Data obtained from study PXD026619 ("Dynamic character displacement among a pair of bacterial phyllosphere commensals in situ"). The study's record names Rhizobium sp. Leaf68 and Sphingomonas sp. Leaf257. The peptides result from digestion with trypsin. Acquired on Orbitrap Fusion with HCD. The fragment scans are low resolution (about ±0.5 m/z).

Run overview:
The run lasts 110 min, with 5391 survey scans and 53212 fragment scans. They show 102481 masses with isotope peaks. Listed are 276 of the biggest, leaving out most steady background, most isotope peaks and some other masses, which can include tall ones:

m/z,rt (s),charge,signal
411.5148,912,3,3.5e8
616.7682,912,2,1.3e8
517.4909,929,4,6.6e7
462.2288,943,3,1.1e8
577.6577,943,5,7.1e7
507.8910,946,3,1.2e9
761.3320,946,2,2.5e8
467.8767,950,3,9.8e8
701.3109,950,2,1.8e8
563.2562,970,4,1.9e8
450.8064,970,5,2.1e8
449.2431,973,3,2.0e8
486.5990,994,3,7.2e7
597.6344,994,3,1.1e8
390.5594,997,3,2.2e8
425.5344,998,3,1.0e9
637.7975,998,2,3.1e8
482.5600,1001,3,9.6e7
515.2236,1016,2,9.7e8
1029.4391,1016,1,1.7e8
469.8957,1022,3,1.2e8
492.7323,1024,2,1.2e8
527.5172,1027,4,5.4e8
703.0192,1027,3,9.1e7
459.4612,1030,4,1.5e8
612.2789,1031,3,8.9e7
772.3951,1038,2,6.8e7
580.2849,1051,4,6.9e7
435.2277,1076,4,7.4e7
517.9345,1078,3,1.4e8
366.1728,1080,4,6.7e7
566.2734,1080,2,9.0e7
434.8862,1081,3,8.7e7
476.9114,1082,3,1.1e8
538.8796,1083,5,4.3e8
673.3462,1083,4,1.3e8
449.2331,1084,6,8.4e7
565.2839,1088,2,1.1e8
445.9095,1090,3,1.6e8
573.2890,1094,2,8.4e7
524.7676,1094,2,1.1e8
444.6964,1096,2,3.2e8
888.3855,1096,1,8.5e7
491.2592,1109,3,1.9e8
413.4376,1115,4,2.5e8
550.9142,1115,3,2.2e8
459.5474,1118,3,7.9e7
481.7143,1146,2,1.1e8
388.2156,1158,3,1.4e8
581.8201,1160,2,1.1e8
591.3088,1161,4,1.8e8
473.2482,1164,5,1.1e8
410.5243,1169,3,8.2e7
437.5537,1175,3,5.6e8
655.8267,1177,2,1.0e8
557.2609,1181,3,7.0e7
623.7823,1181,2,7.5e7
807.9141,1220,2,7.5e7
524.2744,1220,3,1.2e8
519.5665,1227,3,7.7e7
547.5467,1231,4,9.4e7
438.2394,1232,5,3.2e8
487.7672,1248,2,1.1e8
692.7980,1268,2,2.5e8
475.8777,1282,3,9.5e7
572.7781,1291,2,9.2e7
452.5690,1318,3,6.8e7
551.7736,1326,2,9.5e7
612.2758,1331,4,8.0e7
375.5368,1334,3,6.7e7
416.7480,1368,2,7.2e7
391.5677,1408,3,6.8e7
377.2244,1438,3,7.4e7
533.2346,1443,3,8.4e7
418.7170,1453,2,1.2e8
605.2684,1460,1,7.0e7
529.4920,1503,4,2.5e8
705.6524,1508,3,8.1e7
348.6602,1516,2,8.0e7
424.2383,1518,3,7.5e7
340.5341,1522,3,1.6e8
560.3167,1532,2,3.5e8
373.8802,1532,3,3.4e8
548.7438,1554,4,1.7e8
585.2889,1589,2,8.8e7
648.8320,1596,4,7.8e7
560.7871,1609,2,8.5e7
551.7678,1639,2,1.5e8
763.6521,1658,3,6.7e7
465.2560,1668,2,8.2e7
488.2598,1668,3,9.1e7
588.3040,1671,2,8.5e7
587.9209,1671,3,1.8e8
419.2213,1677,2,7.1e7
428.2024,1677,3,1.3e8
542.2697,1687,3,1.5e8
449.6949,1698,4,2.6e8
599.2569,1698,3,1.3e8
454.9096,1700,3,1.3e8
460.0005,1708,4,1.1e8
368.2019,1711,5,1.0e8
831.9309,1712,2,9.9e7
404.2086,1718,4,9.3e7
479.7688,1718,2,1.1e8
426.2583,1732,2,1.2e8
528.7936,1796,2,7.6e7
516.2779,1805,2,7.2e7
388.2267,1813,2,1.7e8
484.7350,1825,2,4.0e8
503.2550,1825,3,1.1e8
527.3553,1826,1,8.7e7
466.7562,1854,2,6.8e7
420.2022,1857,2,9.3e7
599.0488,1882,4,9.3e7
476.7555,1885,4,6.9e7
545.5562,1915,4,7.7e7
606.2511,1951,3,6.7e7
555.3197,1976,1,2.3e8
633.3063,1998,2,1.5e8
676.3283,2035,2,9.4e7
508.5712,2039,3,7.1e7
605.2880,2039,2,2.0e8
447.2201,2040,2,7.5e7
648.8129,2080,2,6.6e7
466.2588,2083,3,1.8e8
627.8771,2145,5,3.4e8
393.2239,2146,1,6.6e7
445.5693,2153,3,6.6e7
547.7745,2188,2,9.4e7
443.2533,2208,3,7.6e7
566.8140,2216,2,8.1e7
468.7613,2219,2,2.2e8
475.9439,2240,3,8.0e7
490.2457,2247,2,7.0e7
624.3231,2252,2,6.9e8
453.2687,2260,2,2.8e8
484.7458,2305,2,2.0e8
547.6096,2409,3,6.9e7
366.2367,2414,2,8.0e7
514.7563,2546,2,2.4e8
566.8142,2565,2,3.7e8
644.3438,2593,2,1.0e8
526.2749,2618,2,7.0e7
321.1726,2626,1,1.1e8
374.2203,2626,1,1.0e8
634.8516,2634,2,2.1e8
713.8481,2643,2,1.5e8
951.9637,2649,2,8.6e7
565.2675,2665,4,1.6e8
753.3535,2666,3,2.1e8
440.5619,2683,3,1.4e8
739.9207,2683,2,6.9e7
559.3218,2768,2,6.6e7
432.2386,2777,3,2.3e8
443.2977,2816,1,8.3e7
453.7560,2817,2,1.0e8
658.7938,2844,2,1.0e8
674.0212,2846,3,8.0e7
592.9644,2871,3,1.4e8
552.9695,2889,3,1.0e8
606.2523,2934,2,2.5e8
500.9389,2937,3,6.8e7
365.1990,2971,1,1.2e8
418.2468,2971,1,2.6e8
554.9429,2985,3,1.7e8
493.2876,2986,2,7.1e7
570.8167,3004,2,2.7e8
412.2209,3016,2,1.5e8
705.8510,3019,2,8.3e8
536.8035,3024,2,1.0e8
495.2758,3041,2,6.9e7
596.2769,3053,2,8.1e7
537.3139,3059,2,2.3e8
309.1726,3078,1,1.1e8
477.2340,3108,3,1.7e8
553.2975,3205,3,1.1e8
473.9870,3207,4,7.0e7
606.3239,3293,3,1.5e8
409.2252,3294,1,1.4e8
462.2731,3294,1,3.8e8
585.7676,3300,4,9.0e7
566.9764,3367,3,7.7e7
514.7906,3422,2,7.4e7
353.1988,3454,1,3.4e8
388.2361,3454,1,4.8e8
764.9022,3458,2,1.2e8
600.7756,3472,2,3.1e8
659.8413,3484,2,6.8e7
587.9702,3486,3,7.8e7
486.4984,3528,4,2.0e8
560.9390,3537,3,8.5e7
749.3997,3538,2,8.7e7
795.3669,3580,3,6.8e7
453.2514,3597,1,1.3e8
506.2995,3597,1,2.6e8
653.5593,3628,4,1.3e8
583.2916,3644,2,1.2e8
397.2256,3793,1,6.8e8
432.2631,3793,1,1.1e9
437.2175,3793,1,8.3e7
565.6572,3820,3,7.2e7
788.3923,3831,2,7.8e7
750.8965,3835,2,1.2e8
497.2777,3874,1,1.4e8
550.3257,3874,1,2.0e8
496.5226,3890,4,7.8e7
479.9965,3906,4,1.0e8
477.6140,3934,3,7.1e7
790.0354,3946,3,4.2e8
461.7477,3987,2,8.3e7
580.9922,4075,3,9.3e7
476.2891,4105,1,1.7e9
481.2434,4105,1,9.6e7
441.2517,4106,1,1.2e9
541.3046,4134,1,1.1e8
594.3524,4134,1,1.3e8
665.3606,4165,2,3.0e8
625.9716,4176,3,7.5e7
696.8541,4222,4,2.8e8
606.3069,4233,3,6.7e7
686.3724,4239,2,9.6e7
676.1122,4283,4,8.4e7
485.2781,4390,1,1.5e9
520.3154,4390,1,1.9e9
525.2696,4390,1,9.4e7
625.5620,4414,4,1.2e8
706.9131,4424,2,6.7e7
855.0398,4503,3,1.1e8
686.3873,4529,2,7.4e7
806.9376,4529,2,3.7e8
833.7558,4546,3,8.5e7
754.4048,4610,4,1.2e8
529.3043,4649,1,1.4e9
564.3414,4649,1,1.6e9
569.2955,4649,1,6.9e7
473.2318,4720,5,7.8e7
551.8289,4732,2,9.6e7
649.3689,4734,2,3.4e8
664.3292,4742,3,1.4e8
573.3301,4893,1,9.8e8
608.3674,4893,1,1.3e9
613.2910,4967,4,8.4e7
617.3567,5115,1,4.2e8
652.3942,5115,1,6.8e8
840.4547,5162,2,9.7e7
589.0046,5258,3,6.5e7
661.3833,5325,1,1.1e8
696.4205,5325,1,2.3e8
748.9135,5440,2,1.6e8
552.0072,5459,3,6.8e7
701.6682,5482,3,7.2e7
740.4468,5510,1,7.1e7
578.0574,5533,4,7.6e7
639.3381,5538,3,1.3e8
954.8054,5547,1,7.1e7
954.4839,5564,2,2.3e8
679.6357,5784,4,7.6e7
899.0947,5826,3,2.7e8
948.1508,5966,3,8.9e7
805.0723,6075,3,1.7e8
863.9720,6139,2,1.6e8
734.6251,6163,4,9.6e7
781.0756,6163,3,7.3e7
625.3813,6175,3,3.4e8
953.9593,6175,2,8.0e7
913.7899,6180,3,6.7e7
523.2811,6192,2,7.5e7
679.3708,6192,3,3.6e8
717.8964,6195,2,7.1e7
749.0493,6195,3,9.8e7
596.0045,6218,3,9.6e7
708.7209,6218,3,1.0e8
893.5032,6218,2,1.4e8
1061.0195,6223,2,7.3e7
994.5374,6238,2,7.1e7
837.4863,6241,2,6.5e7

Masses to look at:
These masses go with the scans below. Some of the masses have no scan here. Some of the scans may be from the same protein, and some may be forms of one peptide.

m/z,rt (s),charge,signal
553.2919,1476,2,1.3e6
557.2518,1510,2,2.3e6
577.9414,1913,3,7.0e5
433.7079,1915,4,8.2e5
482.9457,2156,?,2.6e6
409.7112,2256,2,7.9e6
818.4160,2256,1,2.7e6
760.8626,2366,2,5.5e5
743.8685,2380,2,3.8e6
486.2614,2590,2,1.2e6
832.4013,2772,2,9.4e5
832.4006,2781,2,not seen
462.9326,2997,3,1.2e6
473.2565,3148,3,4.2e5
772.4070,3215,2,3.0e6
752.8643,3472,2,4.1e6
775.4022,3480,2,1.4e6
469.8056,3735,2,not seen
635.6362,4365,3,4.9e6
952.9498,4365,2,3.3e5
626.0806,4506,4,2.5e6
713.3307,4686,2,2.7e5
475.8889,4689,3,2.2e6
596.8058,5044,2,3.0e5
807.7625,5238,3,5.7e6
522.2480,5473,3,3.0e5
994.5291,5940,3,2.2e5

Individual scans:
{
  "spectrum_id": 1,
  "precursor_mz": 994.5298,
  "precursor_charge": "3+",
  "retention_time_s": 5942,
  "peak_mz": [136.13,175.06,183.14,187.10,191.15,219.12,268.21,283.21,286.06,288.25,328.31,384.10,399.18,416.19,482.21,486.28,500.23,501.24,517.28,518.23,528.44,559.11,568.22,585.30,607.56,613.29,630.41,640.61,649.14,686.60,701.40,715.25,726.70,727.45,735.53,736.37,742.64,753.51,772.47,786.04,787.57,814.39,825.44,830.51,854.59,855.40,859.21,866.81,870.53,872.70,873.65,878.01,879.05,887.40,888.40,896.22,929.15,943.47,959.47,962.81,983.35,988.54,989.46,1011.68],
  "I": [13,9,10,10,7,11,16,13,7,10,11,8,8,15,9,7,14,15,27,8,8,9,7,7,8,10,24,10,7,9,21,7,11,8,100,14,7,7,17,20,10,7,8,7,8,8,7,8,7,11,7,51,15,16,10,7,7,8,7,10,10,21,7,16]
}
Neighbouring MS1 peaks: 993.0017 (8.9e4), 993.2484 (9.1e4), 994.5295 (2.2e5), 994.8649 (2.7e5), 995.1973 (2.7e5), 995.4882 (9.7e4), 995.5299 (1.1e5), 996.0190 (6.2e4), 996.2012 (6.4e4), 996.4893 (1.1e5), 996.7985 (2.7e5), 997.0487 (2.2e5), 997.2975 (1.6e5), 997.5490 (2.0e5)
What each peak is: y1 (175.06), a2 (191.15), b2 (219.12), y2 (288.25), y3 (416.19), b5-NH3 or y4-NH3 (500.23), y4 or b5 (517.28), b6-NH3 or y5-NH3 (613.29), y5 or b6 (630.41), y6 (701.40), y14^2+ (735.53), y7 (772.47), y15^2+ (786.04), y8-NH3 (870.53), y17^2+ (878.01), y8 (887.40), y8 13C (888.40), b10-NH3 (943.47), y19^2+ (983.35), y9 (988.54), y9 13C (989.46), y20^2+ (1011.68)
Best match: AFLANLTSAAGPLPSTPGQAQTDAALTQLR 0.99

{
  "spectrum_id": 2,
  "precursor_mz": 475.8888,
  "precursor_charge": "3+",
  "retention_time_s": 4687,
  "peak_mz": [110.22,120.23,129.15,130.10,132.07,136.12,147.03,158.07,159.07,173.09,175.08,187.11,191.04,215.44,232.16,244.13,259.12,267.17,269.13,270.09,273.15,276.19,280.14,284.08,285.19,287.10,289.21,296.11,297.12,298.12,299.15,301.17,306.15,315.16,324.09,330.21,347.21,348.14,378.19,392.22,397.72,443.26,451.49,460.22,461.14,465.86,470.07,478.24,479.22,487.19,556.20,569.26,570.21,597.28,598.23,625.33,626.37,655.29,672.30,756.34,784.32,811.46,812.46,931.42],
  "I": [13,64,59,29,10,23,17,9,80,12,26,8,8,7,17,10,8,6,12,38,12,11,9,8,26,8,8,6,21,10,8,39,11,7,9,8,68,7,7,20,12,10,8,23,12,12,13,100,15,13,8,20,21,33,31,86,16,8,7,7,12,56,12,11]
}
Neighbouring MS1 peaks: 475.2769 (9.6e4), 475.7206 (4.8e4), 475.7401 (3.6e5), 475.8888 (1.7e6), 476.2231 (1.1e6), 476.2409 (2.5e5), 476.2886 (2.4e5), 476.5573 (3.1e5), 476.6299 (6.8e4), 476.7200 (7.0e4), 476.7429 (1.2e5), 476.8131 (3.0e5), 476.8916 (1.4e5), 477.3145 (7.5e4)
What each peak is: immonium H (110.22), immonium F (120.23), immonium Y (136.12), y1-NH3 or b2^2+ (158.07), immonium W (159.07), y1 (175.08), y2-NH3 (259.12), y2 (276.19), a2 (287.10), b2-H2O (297.12), b2 (315.16), y3-NH3 (330.21), y3 (347.21), b5-H2O^2+ (392.22), b3-H2O or y4-H2O (460.22), b6-H2O^2+ or y7-H2O^2+ (465.86), parent-H2O^3+ (470.07), y4 or b3 (478.24), y8^2+ (556.20), b4-H2O (597.28), y5 (625.33), y6 (811.46), y6 13C (812.46), y7-NH3 or b6-NH3 (931.42)
Best match: QWYHWFMATR 0.99

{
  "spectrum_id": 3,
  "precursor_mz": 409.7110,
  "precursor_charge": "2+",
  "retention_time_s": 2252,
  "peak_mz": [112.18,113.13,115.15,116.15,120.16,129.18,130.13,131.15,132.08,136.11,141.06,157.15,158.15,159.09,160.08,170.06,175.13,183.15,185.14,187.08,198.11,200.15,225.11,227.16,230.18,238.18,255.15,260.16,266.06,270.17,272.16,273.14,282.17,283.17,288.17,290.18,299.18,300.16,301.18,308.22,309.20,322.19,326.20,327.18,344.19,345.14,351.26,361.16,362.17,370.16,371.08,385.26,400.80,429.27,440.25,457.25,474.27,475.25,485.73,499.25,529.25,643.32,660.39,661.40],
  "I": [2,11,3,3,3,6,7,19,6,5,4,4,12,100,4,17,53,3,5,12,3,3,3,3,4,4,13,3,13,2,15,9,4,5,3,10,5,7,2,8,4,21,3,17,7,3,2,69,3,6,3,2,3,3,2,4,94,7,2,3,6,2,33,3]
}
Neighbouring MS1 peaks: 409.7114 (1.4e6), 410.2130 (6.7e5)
What each peak is: a2 (131.15), b2-H2O (141.06), y1-H2O (157.15), y1-NH3 (158.15), y1 (175.13), y2-H2O (272.16), y2 (290.18), b3-H2O (327.18), y3-NH3 (344.19), y3 (361.16), y3 13C (362.17), b4-H2O (440.25), y4-NH3 (457.25), y4 (474.27), y4 13C (475.25), b5 (529.25), y5-NH3 (643.32), y5 (660.39), y5 13C (661.40)
Best match: GTWLADR 0.99

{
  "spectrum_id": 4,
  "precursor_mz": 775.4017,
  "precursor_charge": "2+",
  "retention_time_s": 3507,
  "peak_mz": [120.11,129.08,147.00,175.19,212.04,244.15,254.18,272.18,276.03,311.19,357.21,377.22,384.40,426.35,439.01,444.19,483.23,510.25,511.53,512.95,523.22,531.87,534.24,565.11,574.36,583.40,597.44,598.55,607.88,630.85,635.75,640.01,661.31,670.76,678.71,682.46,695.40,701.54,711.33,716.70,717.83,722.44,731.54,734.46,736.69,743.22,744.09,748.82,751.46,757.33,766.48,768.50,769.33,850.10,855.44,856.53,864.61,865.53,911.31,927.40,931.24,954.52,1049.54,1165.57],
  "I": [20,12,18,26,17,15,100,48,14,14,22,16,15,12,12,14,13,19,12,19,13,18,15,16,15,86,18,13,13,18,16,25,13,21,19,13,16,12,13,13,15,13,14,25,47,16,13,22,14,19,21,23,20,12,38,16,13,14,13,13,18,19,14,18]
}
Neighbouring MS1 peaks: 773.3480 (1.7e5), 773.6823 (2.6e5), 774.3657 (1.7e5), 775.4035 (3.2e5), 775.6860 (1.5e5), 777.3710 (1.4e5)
What each peak is: y1 (175.19), a3 (244.15), b3-H2O (254.18), b3 (272.18), a4 (357.21), y4 (523.22), y11^2+ (583.40), y12^2+ (640.01), b7 (695.40), y6 (711.33), parent-H2O^2+ (766.48), y7 (768.50), y8 (855.44), y8 13C (856.53), y9 (954.52), y11 (1165.57)
Best match: ASLLPNVSGSTGYQR 0.95

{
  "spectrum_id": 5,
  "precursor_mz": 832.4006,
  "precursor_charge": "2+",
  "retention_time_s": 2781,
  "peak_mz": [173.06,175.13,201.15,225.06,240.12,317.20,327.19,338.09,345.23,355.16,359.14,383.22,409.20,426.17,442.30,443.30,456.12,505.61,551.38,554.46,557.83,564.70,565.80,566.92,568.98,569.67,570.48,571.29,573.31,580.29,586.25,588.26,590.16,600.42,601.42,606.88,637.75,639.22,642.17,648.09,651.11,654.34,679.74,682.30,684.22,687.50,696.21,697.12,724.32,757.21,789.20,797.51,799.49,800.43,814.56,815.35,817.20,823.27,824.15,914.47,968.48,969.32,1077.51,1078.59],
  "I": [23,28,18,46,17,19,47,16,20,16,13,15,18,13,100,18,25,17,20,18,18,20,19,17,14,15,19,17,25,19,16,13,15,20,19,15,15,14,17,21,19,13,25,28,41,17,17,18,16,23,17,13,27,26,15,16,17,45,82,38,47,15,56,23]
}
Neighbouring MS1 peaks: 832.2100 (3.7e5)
What each peak is: a2 (173.06), y1 (175.13), b2 (201.15), b3-H2O (240.12), a4 (317.20), b4-H2O or y3-H2O (327.19), b4 or y3 (345.23), y4 (442.30), y4 13C (443.30), y5 (570.48), y6 (684.22), y7 (799.49), parent-H2O^2+ (823.27), y8 (914.47), y9 (1077.51), y9 13C (1078.59)
Best match: LSGSIEYDDNQPGLR 0.98

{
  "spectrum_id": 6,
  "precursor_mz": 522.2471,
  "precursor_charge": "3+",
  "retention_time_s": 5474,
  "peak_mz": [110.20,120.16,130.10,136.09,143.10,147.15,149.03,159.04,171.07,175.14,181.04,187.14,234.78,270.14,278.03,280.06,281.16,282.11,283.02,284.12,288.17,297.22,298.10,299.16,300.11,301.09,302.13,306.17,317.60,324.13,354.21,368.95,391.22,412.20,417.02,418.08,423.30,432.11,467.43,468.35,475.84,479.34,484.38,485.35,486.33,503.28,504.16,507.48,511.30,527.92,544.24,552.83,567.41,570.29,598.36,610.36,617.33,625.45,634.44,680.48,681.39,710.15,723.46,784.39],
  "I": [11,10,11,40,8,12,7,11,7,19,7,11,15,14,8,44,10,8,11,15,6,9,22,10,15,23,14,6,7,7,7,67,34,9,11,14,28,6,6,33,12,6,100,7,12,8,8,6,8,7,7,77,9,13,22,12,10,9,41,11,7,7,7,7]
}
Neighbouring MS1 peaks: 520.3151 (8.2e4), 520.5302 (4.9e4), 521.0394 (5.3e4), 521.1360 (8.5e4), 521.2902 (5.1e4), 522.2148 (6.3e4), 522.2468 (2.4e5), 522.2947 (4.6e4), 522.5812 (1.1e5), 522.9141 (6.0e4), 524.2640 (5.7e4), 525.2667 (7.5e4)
What each peak is: immonium H (110.20), immonium F (120.16), immonium Y (136.09), immonium W (159.04), y1 (175.14), a2 (270.14), b2-H2O (280.06), b2 (298.10), y8^3+ (368.95), y6^2+ (391.22), y7^2+ (484.38), y4-NH3 (486.33), y4 (503.28), y8^2+ (552.83), b8^2+ (567.41), a4 (570.29), b4 (598.36), y5 or y9^2+ (634.44), b5 (784.39)
Best match: [Gln->pyro-Glu]-QWYHWFMATRR 0.99

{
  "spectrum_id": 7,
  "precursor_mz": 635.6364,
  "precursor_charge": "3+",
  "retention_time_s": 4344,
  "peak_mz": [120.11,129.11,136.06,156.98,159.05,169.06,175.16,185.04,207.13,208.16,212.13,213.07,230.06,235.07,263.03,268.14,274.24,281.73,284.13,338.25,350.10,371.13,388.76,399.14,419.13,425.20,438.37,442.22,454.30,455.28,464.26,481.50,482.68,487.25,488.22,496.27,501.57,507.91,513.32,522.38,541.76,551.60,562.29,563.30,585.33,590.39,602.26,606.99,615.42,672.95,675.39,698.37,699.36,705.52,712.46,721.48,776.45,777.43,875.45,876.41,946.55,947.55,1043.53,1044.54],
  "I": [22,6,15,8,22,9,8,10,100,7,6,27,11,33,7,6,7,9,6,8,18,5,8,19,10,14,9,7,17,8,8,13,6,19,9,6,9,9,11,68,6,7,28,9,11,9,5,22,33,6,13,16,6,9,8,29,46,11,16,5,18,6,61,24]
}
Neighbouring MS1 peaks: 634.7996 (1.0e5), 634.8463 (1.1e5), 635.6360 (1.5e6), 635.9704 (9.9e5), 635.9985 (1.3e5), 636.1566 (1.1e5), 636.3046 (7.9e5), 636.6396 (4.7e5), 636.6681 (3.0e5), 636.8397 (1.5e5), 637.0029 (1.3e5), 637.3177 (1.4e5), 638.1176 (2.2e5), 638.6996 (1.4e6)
What each peak is: immonium F (120.11), immonium Y (136.06), immonium W (159.05), y1 (175.16), a2 (207.13), y3^2+ (213.07), b2 (235.07), y4^2+ (281.73), y2 (338.25), b3 (350.10), y6^2+ (388.76), y3 (425.20), y7^2+ (438.37), b4 (464.26), y12^3+ (481.50), y9-H2O^2+ or y13-H2O^3+ (513.32), y9^2+ (522.38), y4 (562.29), y4 13C (563.30), y10^2+ (615.42), y11^2+ (672.95), y5 (675.39), y12-H2O^2+ (712.46), y12^2+ (721.48), y6 (776.45), y6 13C (777.43), y7 (875.45), y7 13C (876.41), y8 (946.55), y8 13C (947.55), y9 (1043.53), y9 13C (1044.54)
Best match: SFDNPDWPAVTIHSYR 0.99

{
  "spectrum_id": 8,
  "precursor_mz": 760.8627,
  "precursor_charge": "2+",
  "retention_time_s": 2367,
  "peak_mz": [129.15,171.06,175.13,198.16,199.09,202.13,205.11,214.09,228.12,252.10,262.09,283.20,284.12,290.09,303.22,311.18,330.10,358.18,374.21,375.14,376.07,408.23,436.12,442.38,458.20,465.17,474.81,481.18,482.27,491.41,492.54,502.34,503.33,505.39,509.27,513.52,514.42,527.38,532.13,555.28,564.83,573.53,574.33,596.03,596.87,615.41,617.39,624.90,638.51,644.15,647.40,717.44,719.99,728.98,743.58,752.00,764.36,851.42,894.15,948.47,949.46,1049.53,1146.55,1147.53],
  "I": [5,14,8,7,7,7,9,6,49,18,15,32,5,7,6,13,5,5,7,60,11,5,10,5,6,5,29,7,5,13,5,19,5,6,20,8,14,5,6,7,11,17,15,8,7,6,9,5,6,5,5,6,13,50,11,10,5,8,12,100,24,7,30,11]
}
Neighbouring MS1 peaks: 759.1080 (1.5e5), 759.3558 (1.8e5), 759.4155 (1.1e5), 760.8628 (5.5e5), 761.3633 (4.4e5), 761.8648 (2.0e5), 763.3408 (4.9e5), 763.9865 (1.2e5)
What each peak is: b2 (171.06), y1 (175.13), b3 (228.12), y2 (303.22), b4-NH3 (358.18), y3 (374.21), b4 (375.14), b4 13C (376.07), y8^2+ (474.81), y4 (502.34), y4 13C (503.33), b6-H2O (555.28), y10-H2O^2+ (564.83), y5 (617.39), y11^2+ (647.40), parent-H2O^2+ (752.00), y6 (764.36), y7 (851.42), y8 (948.47), y8 13C (949.46), y9 (1049.53), y10 (1146.55), b11 (1147.53)
Best match: LGGM[Oxidation]PTPSFDQAQR 0.99

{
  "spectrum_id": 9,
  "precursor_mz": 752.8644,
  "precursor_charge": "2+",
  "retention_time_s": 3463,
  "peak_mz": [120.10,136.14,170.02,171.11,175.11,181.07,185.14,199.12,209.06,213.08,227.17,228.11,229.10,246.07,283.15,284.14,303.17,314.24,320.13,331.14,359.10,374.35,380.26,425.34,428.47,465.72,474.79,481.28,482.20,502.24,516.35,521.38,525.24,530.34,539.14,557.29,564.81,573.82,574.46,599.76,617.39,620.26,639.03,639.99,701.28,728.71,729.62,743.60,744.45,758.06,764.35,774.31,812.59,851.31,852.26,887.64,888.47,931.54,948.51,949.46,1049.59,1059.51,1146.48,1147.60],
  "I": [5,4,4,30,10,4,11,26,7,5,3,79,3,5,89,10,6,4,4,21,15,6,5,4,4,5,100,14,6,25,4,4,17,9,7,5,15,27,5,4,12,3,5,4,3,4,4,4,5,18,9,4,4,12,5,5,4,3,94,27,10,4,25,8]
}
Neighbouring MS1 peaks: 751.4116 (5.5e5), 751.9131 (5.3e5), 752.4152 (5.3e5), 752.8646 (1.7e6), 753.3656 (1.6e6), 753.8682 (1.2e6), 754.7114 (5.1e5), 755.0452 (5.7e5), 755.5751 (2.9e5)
Against scan 8, the neutral mass is about 16.00 Da lighter. The peaks in common include that scan's y4, y5, y6, y7, y8, y8^2+, y9 and y10. Shifted by that mass: scan 8's b4 to 359.10.
What each peak is: immonium F (120.10), b2 (171.11), y1 (175.11), b3 (228.11), y2 (303.17), a4 (331.14), b4 (359.10), y3 (374.35), y8^2+ (474.79), y4 (502.24), y9^2+ (525.24), b6-H2O (539.14), b6 (557.29), y10-H2O^2+ (564.81), y10^2+ (573.82), y5 (617.39), y6 (764.35), y7 (851.31), y7 13C (852.26), y8-NH3 (931.54), y8 (948.51), y8 13C (949.46), y9 (1049.59), y10 (1146.48), y10 13C (1147.60)
Best match: LGGMPTPSFDQAQR 0.99

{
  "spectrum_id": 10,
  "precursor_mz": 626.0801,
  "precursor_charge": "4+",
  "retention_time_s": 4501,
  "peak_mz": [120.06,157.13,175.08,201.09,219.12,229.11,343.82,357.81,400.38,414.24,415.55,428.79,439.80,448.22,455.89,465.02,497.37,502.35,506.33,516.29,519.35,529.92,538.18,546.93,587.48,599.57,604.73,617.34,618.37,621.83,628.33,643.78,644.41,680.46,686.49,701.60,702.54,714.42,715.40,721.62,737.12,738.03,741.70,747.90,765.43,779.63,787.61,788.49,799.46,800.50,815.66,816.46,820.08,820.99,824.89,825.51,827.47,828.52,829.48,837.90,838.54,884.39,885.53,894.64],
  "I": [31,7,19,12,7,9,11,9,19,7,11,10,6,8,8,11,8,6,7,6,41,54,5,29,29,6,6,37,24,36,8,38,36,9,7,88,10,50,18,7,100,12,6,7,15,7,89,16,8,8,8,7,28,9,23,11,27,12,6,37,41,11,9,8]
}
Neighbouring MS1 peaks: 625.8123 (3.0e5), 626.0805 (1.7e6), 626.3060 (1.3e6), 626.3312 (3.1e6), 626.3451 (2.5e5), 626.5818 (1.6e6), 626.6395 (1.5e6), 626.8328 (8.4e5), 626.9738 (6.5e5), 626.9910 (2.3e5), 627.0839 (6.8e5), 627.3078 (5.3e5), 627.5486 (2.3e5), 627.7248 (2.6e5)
What each peak is: -
Best match: unknown

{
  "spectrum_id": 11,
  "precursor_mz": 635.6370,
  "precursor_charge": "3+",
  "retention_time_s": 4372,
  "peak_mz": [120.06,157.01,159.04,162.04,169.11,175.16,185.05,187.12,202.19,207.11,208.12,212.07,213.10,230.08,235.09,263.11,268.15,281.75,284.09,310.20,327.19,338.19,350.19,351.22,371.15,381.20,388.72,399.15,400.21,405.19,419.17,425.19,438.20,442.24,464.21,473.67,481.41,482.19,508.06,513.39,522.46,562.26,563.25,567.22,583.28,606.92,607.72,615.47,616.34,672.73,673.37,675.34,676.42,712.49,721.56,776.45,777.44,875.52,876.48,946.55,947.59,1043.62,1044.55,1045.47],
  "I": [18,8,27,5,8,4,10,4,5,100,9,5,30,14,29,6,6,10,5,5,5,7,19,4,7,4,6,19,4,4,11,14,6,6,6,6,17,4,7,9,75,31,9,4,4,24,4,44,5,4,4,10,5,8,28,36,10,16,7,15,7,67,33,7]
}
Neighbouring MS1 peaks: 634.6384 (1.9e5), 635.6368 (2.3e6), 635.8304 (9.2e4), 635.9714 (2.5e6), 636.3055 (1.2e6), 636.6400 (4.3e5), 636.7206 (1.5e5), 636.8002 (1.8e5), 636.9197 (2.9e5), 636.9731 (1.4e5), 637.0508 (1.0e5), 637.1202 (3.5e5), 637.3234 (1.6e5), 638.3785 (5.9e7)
The same precursor as scan 7 and at about the same time. The peaks in common include that scan's y6^2+, y7, y8, y9, y9^2+, y10^2+, y12^2+ and y12^3+.
What each peak is: immonium F (120.06), immonium W (159.04), y1 (175.16), a2 (207.11), y3^2+ (213.10), b2 (235.09), y4^2+ (281.75), y2 (338.19), b3 (350.19), b3 13C (351.22), y6^2+ (388.72), y3 (425.19), b4 (464.21), y12^3+ (481.41), y9-H2O^2+ or y13-H2O^3+ (513.39), y9^2+ (522.46), y4 (562.26), y4 13C (563.25), y10^2+ (615.47), y5 (675.34), y12-H2O^2+ (712.49), y12^2+ (721.56), y6 (776.45), y6 13C (777.44), y7 (875.52), y7 13C (876.48), y8 (946.55), y8 13C (947.59), y9 (1043.62), y9 13C (1044.55)
Best match: SFDNPDWPAVTIHSYR 0.99

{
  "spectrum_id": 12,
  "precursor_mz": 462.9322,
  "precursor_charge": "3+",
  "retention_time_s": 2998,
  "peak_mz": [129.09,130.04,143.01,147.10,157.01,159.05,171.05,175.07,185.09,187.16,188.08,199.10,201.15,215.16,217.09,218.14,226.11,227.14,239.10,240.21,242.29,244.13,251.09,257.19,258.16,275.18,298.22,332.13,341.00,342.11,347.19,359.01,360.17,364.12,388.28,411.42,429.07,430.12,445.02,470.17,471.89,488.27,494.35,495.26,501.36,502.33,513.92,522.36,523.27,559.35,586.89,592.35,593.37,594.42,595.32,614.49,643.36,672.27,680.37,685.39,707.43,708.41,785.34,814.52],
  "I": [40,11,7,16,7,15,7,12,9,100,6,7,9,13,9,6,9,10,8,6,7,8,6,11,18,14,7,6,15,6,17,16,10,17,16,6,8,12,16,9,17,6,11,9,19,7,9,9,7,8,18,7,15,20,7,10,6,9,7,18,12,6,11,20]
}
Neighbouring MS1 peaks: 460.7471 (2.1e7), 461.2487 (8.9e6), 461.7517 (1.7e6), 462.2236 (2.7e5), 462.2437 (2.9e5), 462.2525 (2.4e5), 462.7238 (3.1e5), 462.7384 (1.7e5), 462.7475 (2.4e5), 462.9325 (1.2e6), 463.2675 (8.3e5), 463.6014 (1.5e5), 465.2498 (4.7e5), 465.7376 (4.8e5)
What each peak is: y1-H2O (129.09), y1 (147.10), a2 (187.16), b2 (215.16), y2-H2O (257.19), y2-NH3 (258.16), y2 (275.18), y3 (388.28), y8^2+ (471.89), y4 (501.36), y4 13C (502.33), y10^2+ (586.89), y5 (614.49), y11^2+ (643.36), y6 (685.39), y7 (814.52)
Best match: TLDDKEALLLQK 0.99

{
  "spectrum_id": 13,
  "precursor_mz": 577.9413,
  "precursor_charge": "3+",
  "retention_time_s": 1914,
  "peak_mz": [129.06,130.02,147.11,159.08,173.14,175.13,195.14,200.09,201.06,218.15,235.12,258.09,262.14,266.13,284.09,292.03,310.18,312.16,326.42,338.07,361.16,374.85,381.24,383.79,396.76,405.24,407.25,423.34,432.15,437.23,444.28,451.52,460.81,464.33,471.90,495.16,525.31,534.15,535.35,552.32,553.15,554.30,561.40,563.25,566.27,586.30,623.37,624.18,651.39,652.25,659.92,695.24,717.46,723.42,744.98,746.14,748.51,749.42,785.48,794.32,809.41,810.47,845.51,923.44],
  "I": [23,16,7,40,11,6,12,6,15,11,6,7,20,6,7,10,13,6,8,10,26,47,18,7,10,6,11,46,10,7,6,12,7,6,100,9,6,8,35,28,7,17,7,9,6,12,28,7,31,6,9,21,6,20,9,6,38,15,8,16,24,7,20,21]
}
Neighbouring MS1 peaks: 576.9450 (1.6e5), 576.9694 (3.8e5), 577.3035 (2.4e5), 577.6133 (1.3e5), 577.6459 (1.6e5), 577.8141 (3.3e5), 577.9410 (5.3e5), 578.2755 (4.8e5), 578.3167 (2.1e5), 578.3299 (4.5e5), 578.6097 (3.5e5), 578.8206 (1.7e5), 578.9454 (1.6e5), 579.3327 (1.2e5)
What each peak is: y1-H2O (129.06), y1 (147.11), immonium W (159.08), a2 (173.14), b2 (201.06), y2-H2O (266.13), y2 (284.09), a3 (310.18), y6^2+ (312.16), b3 (338.07), y3 (381.24), y7^2+ (405.24), b4 (437.23), y8-H2O^2+ (460.81), y4 (495.16), y5 (552.32), y5 13C (553.15), y14^3+ (554.30), b5 (566.27), y6 (623.37), y6 13C (624.18), b6 (695.24), b7 (794.32), y7 (809.41), y7 13C (810.47), b8 (923.44)
Best match: AEHVEEVEWAGNPHK 0.99

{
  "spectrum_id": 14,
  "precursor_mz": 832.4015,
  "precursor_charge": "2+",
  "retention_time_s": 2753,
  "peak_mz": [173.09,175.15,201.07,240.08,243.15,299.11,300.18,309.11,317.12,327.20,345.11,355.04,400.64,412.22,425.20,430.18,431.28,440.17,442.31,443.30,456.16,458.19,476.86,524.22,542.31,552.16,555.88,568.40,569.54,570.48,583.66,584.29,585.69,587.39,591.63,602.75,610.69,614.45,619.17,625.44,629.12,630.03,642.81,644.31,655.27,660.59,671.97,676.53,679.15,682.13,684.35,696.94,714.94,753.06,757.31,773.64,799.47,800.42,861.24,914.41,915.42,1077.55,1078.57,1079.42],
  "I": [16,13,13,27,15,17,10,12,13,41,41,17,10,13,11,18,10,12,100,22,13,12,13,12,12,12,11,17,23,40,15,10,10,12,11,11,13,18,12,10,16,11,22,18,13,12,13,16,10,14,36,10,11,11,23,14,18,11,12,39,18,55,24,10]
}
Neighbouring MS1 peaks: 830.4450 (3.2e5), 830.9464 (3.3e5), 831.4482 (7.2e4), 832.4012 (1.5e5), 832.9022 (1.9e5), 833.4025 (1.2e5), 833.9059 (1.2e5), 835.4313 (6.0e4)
Same precursor as scan 5 and at about the same time. Recurring here: scan 5's b2, y1, y4, y5, y6, y7, y8 and y9.
What each peak is: a2 (173.09), y1 (175.15), b2 (201.07), b3-H2O (240.08), a4 (317.12), b4-H2O or y3-H2O (327.20), b4 or y3 (345.11), a5 (430.18), b5-H2O (440.17), y4 (442.31), y4 13C (443.30), b5 (458.19), y5 (570.48), b6 (587.39), y6 (684.35), y7 (799.47), y7 13C (800.42), y8 (914.41), y8 13C (915.42), y9 (1077.55), y9 13C (1078.57)
Best match: LSGSIEYDDNQPGLR 0.99

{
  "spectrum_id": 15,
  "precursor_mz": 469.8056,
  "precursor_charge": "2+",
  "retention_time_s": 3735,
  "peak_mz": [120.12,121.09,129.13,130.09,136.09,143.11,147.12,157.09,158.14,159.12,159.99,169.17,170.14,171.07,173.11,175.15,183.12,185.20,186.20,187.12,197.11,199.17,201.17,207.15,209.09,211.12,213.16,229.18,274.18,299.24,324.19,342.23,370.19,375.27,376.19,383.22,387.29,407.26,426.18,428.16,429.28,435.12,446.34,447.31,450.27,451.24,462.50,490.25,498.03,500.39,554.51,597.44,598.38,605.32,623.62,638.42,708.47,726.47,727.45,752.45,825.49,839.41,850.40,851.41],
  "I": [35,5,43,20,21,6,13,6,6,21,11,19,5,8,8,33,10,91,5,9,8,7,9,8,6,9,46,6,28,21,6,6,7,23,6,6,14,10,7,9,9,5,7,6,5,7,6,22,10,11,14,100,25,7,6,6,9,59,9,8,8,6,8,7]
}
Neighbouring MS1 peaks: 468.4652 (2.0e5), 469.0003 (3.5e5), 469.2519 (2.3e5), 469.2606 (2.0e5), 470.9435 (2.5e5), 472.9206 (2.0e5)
What each peak is: -
Best match: unidentified

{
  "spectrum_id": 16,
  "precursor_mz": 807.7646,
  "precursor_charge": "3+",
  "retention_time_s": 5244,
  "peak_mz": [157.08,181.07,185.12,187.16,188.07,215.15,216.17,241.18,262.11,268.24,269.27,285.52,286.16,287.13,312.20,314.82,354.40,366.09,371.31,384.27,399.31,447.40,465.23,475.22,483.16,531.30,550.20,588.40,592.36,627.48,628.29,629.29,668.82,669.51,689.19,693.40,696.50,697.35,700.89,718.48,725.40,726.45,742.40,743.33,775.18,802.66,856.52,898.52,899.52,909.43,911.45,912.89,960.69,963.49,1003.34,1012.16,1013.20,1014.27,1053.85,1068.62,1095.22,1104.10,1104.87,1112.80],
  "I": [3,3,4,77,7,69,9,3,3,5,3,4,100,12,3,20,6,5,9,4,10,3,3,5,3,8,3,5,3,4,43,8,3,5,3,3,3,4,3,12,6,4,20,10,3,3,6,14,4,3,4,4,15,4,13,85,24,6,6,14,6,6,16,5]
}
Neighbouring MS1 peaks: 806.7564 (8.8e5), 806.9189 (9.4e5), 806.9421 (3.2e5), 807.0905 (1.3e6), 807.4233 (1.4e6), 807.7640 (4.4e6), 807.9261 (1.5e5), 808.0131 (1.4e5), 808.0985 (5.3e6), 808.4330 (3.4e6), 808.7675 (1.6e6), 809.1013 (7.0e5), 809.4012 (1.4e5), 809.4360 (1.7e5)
What each peak is: y1-H2O (157.08), a2 (187.16), b2 (215.15), b3-H2O (268.24), b3 (286.16), y6^2+ (314.82), a4 (371.31), b4 (399.31), y5 (531.30), y6 (628.29), y6 13C (629.29), y14^2+ (718.48), y7-NH3 (725.40), y7 (742.40), y7 13C (743.33), y9 (898.52), y9 13C (899.52), y17^2+ (912.89), y18^2+ (963.49), y19-H2O^2+ or y19-NH3^2+ (1003.34), y19^2+ (1012.16), y20^2+ (1068.62), y21^2+ (1104.10)
Best match: TLALPTLYLHGEVDGVNPPSTAR 0.99

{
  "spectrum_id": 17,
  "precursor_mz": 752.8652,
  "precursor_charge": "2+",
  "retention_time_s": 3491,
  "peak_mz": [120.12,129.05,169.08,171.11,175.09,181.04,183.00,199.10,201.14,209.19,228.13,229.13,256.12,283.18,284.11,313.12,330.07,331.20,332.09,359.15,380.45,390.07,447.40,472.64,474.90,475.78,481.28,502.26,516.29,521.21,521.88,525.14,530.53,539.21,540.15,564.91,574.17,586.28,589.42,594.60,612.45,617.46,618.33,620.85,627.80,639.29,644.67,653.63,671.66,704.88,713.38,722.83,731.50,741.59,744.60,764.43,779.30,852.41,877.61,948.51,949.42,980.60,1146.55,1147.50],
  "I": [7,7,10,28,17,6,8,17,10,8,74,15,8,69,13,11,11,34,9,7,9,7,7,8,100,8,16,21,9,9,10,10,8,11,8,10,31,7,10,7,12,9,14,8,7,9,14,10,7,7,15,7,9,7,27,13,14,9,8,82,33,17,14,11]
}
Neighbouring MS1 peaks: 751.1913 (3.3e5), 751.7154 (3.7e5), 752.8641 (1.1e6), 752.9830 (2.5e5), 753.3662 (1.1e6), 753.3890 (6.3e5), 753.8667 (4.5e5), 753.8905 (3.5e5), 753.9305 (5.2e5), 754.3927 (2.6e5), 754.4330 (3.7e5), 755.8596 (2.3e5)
The same precursor as scan 9 and at about the same time. Shared peaks include that scan's b4, y1, y4, y6, y8, y8^2+, y10 and y10^2+.
What each peak is: immonium F (120.12), b2 (171.11), y1 (175.09), b3 (228.13), a4 (331.20), b4 (359.15), y8^2+ (474.90), y4 (502.26), b6-H2O (539.21), y10-H2O^2+ (564.91), y10^2+ (574.17), y11^2+ (639.29), a8 (713.38), y6 (764.43), y8 (948.51), y8 13C (949.42), y10 (1146.55), y10 13C (1147.50)
Best match: LGGMPTPSFDQAQR 0.99

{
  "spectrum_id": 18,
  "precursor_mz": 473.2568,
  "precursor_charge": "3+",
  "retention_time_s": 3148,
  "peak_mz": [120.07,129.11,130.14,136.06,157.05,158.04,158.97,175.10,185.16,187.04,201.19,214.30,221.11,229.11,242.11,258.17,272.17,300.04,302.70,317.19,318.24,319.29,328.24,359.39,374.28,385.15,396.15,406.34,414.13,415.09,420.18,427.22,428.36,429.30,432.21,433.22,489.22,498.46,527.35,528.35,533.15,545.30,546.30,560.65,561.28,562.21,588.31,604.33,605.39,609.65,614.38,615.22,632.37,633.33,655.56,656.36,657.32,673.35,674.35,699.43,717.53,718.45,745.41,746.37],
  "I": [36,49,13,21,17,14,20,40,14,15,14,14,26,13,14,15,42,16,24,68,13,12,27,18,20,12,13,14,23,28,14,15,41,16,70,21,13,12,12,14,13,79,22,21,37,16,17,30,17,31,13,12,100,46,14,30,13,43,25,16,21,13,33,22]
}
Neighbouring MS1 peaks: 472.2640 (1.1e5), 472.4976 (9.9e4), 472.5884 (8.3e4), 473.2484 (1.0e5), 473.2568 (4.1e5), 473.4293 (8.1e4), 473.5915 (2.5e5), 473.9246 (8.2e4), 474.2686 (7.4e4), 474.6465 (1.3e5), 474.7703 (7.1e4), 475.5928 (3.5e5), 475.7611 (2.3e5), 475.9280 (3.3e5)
What each peak is: immonium F (120.07), y1 (175.10), y2-NH3 (229.11), a2 (258.17), y3 (317.19), b3-H2O (396.15), b3 or y4-H2O (414.13), b7-H2O^2+ (428.36), y4 (432.21), y4 13C (433.22), y5 (545.30), y5 13C (546.30), b4 (561.28), b4 13C (562.21), a5 (604.33), b5 (632.37), b5 13C (633.33), y6 (673.35), b6 (745.41)
Best match: ERQFAIQLDAAR 0.99

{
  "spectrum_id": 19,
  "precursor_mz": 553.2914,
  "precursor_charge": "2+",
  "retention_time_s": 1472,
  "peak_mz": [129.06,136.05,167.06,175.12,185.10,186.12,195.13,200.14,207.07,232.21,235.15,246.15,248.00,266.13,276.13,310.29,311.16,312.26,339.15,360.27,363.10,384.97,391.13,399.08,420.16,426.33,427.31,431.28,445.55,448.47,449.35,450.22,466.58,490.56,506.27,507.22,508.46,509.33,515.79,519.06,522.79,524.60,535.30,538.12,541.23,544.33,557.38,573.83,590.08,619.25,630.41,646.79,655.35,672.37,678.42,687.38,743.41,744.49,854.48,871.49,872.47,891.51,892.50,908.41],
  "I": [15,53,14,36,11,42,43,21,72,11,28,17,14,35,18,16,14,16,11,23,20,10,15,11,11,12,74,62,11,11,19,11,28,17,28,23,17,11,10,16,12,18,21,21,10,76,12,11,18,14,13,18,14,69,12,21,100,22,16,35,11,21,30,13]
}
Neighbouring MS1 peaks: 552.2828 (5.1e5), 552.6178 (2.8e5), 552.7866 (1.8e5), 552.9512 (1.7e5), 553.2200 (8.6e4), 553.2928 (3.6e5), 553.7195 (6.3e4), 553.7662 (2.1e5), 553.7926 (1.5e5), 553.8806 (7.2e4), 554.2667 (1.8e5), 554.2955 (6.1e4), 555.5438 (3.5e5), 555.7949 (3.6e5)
What each peak is: immonium Y (136.05), y1 (175.12), a2 (207.07), b2 (235.15), y2 (246.15), y3 (360.27), b3 (363.10), y4 (431.28), y6-NH3 (655.35), y6 (672.37), y7 (743.41), y7 13C (744.49), y8-NH3 (854.48), y8 (871.49), y8 13C (872.47)
Best match: AYQAQLANAR 0.99

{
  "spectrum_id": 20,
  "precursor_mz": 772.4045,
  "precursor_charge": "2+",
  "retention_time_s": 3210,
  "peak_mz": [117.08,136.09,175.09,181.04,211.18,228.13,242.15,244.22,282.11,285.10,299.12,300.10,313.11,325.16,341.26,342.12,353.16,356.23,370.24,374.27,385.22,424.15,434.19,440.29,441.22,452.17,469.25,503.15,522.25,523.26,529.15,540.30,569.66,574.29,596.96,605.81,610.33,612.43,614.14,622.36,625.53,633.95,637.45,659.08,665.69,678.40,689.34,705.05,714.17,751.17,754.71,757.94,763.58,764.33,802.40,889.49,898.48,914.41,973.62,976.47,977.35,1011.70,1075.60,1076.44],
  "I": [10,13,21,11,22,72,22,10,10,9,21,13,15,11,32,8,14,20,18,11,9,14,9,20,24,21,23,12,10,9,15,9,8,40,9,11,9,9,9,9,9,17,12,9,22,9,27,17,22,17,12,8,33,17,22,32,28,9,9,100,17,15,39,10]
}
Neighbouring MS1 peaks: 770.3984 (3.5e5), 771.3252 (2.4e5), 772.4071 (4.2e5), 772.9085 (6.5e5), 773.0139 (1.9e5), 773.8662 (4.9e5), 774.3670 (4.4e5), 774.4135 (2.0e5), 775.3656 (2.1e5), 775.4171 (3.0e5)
What each peak is: y1 (175.09), b2-NH3 (211.18), b2 (228.13), b3-NH3 (282.11), b3 (299.12), b4 (356.23), y3 (374.27), a5 (441.22), b5-NH3 (452.17), b5 (469.25), y4 (503.15), a6 (540.30), y5 (574.29), b7-H2O (637.45), y13^2+ (659.08), y6 (689.34), parent-H2O^2+ (763.58), y7 (802.40), y8 (889.49), y9 (976.47), y9 13C (977.35), y10 (1075.60), y10 13C (1076.44)
Best match: VQAGLVSSLDAEQAR 0.99

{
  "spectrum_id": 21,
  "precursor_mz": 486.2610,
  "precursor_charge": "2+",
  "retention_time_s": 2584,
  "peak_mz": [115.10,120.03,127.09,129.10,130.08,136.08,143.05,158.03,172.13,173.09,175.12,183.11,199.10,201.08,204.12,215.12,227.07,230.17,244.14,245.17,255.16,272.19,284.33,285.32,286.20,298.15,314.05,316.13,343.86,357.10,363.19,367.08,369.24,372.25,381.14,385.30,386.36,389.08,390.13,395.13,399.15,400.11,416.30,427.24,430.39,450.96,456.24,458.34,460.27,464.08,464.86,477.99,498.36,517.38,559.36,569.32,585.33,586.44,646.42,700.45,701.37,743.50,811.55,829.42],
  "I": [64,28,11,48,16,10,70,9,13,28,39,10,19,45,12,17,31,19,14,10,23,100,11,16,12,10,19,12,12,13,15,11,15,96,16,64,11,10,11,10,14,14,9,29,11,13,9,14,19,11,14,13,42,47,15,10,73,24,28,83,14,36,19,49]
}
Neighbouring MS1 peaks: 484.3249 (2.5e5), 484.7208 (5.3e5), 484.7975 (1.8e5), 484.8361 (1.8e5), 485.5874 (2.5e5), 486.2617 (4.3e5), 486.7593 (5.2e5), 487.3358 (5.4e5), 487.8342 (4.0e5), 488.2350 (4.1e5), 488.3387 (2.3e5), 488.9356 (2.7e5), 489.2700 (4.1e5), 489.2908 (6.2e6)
What each peak is: a2 (115.10), b2 (143.05), y1 (175.12), a3 (244.14), y2-NH3 or b3-NH3 (255.16), y2 (272.19), b4-H2O (369.24), y3 (385.30), y3 13C (386.36), y8^2+ (450.96), b5-H2O (456.24), y4 (498.36), b6-H2O (569.32), y5 (585.33), y5 13C (586.44), y6 (700.45), y6 13C (701.37), y7 (829.42)
Best match: AAEDSLLPR 0.99

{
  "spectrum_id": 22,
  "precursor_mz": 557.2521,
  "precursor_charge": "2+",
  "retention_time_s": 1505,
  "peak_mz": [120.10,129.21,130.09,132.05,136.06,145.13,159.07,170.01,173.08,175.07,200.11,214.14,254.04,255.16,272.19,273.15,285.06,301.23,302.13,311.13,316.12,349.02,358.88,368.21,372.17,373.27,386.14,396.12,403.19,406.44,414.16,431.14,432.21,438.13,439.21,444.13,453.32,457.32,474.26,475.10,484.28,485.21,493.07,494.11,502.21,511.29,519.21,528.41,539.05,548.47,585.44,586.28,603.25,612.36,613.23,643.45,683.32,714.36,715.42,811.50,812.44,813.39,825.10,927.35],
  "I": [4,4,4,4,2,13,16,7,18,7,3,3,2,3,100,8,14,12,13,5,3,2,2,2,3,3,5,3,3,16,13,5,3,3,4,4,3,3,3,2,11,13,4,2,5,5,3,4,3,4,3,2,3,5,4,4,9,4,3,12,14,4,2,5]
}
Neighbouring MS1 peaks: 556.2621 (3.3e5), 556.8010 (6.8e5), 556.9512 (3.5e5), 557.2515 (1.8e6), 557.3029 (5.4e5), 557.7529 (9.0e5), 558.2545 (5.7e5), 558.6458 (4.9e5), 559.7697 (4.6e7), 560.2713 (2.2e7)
What each peak is: y1 (175.07), y2-NH3 (255.16), y2 (272.19), b2-NH3 (285.06), b2 (302.13), a3 (403.19), b3-NH3 (414.16), b3 (431.14), y4 (484.28), b4-NH3 (485.21), b4 (502.21), y5 (612.36), y6 (683.32), y7 (812.44), y7 13C (813.39), y8 (927.35)
Best match: WDEAQPDPR 0.99

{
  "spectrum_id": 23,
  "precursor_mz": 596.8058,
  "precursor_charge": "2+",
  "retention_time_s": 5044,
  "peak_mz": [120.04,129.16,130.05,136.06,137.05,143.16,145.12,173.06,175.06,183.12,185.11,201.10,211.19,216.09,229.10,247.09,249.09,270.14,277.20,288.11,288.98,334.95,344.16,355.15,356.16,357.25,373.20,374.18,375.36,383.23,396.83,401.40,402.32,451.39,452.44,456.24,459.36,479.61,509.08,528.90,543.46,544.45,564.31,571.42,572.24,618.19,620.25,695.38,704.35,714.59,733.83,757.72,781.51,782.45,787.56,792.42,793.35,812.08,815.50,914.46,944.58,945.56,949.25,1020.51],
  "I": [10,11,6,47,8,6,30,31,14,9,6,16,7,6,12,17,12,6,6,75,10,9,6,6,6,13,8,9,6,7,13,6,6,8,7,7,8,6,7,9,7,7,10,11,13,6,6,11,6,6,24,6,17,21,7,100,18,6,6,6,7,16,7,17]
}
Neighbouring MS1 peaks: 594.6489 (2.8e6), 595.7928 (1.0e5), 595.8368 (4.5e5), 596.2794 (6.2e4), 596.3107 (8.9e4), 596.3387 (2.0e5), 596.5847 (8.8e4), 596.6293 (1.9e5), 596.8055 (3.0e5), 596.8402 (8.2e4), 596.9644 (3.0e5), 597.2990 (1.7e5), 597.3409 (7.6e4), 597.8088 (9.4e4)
What each peak is: immonium F (120.04), a2 (145.12), b2 (173.06), y1 (175.06), b3-H2O (270.14), b3 (288.11), a4 (373.20), b4-H2O (383.23), y6^2+ (396.83), y4 (564.31), y5 (695.38), y6 (792.42), y6 13C (793.35), y8 (1020.51)
Best match: TADLPMLFER 0.99

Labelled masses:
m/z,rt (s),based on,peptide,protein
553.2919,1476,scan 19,AYQAQLANAR,Efflux transporter outer membrane subunit (A0ABU5LLY8)
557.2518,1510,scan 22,WDEAQPDPR,Alpha/beta hydrolase (A0ABU5LT26)
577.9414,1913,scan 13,AEHVEEVEWAGNPHK,GAF domain-containing protein (A0ABU5LTS9)
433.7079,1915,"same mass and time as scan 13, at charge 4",AEHVEEVEWAGNPHK,GAF domain-containing protein (A0ABU5LTS9)
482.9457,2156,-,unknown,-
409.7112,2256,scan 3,GTWLADR,Alpha/beta hydrolase (A0ABU5LT26)
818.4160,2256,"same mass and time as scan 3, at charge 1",GTWLADR,Alpha/beta hydrolase (A0ABU5LT26)
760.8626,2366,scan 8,LGGM[Oxidation]PTPSFDQAQR,a variant or close relative of Alpha/beta hydrolase (A0ABU5LT26)
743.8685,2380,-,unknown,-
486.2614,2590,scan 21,AAEDSLLPR,GAF domain-containing protein (A0ABU5LTS9)
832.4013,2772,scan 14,LSGSIEYDDNQPGLR,a variant or close relative of GAF domain-containing protein (A0ABU5LTS9)
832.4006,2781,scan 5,LSGSIEYDDNQPGLR,a variant or close relative of GAF domain-containing protein (A0ABU5LTS9)
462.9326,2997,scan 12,TLDDKEALLLQK,GAF domain-containing protein (A0ABU5LTS9)
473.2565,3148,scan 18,ERQFAIQLDAAR,Efflux transporter outer membrane subunit (A0ABU5LLY8)
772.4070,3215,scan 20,VQAGLVSSLDAEQAR,Efflux transporter outer membrane subunit (A0ABU5LLY8)
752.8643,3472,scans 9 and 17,LGGMPTPSFDQAQR,a variant or close relative of Alpha/beta hydrolase (A0ABU5LT26)
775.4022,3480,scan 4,ASLLPNVSGSTGYQR,Efflux transporter outer membrane subunit (A0ABU5LLY8)
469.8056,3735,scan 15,unknown,-
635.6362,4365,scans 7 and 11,SFDNPDWPAVTIHSYR,Alpha/beta hydrolase (A0ABU5LT26)
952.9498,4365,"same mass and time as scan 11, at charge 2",SFDNPDWPAVTIHSYR,Alpha/beta hydrolase (A0ABU5LT26)
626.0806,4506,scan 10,unknown,-
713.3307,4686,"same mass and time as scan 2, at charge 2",QWYHWFMATR,Alpha/beta hydrolase (A0ABU5LT26)
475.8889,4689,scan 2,QWYHWFMATR,Alpha/beta hydrolase (A0ABU5LT26)
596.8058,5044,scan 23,TADLPMLFER,GAF domain-containing protein (A0ABU5LTS9)
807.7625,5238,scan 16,TLALPTLYLHGEVDGVNPPSTAR,Alpha/beta hydrolase (A0ABU5LT26)
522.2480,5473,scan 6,[Gln->pyro-Glu]-QWYHWFMATRR,Alpha/beta hydrolase (A0ABU5LT26)
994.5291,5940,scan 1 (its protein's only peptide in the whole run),AFLANLTSAAGPLPSTPGQAQTDAALTQLR,Uncharacterized protein (A0ABU5LNT7) (rests on one peptide)

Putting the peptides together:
- Scans 2, 3, 6, 7, 8, 9, 11, 16, 17 and 22: 7 peptides of Alpha/beta hydrolase (N4G62_12510, A0ABU5LT26, Sphingomonas sanguinis) or of its close relatives.
- Scans 4, 18, 19 and 20: 4 peptides of Efflux transporter outer membrane subunit (N4G62_02740, A0ABU5LLY8, Sphingomonas sanguinis). These scans cover residues 95-109, 192-201, 218-232 and 405-416 of its 491 residues.
- Scans 5, 12, 13, 14, 21 and 23: 5 peptides of GAF domain-containing protein (N4G62_15015, A0ABU5LTS9, Sphingomonas sanguinis) or of its close relatives.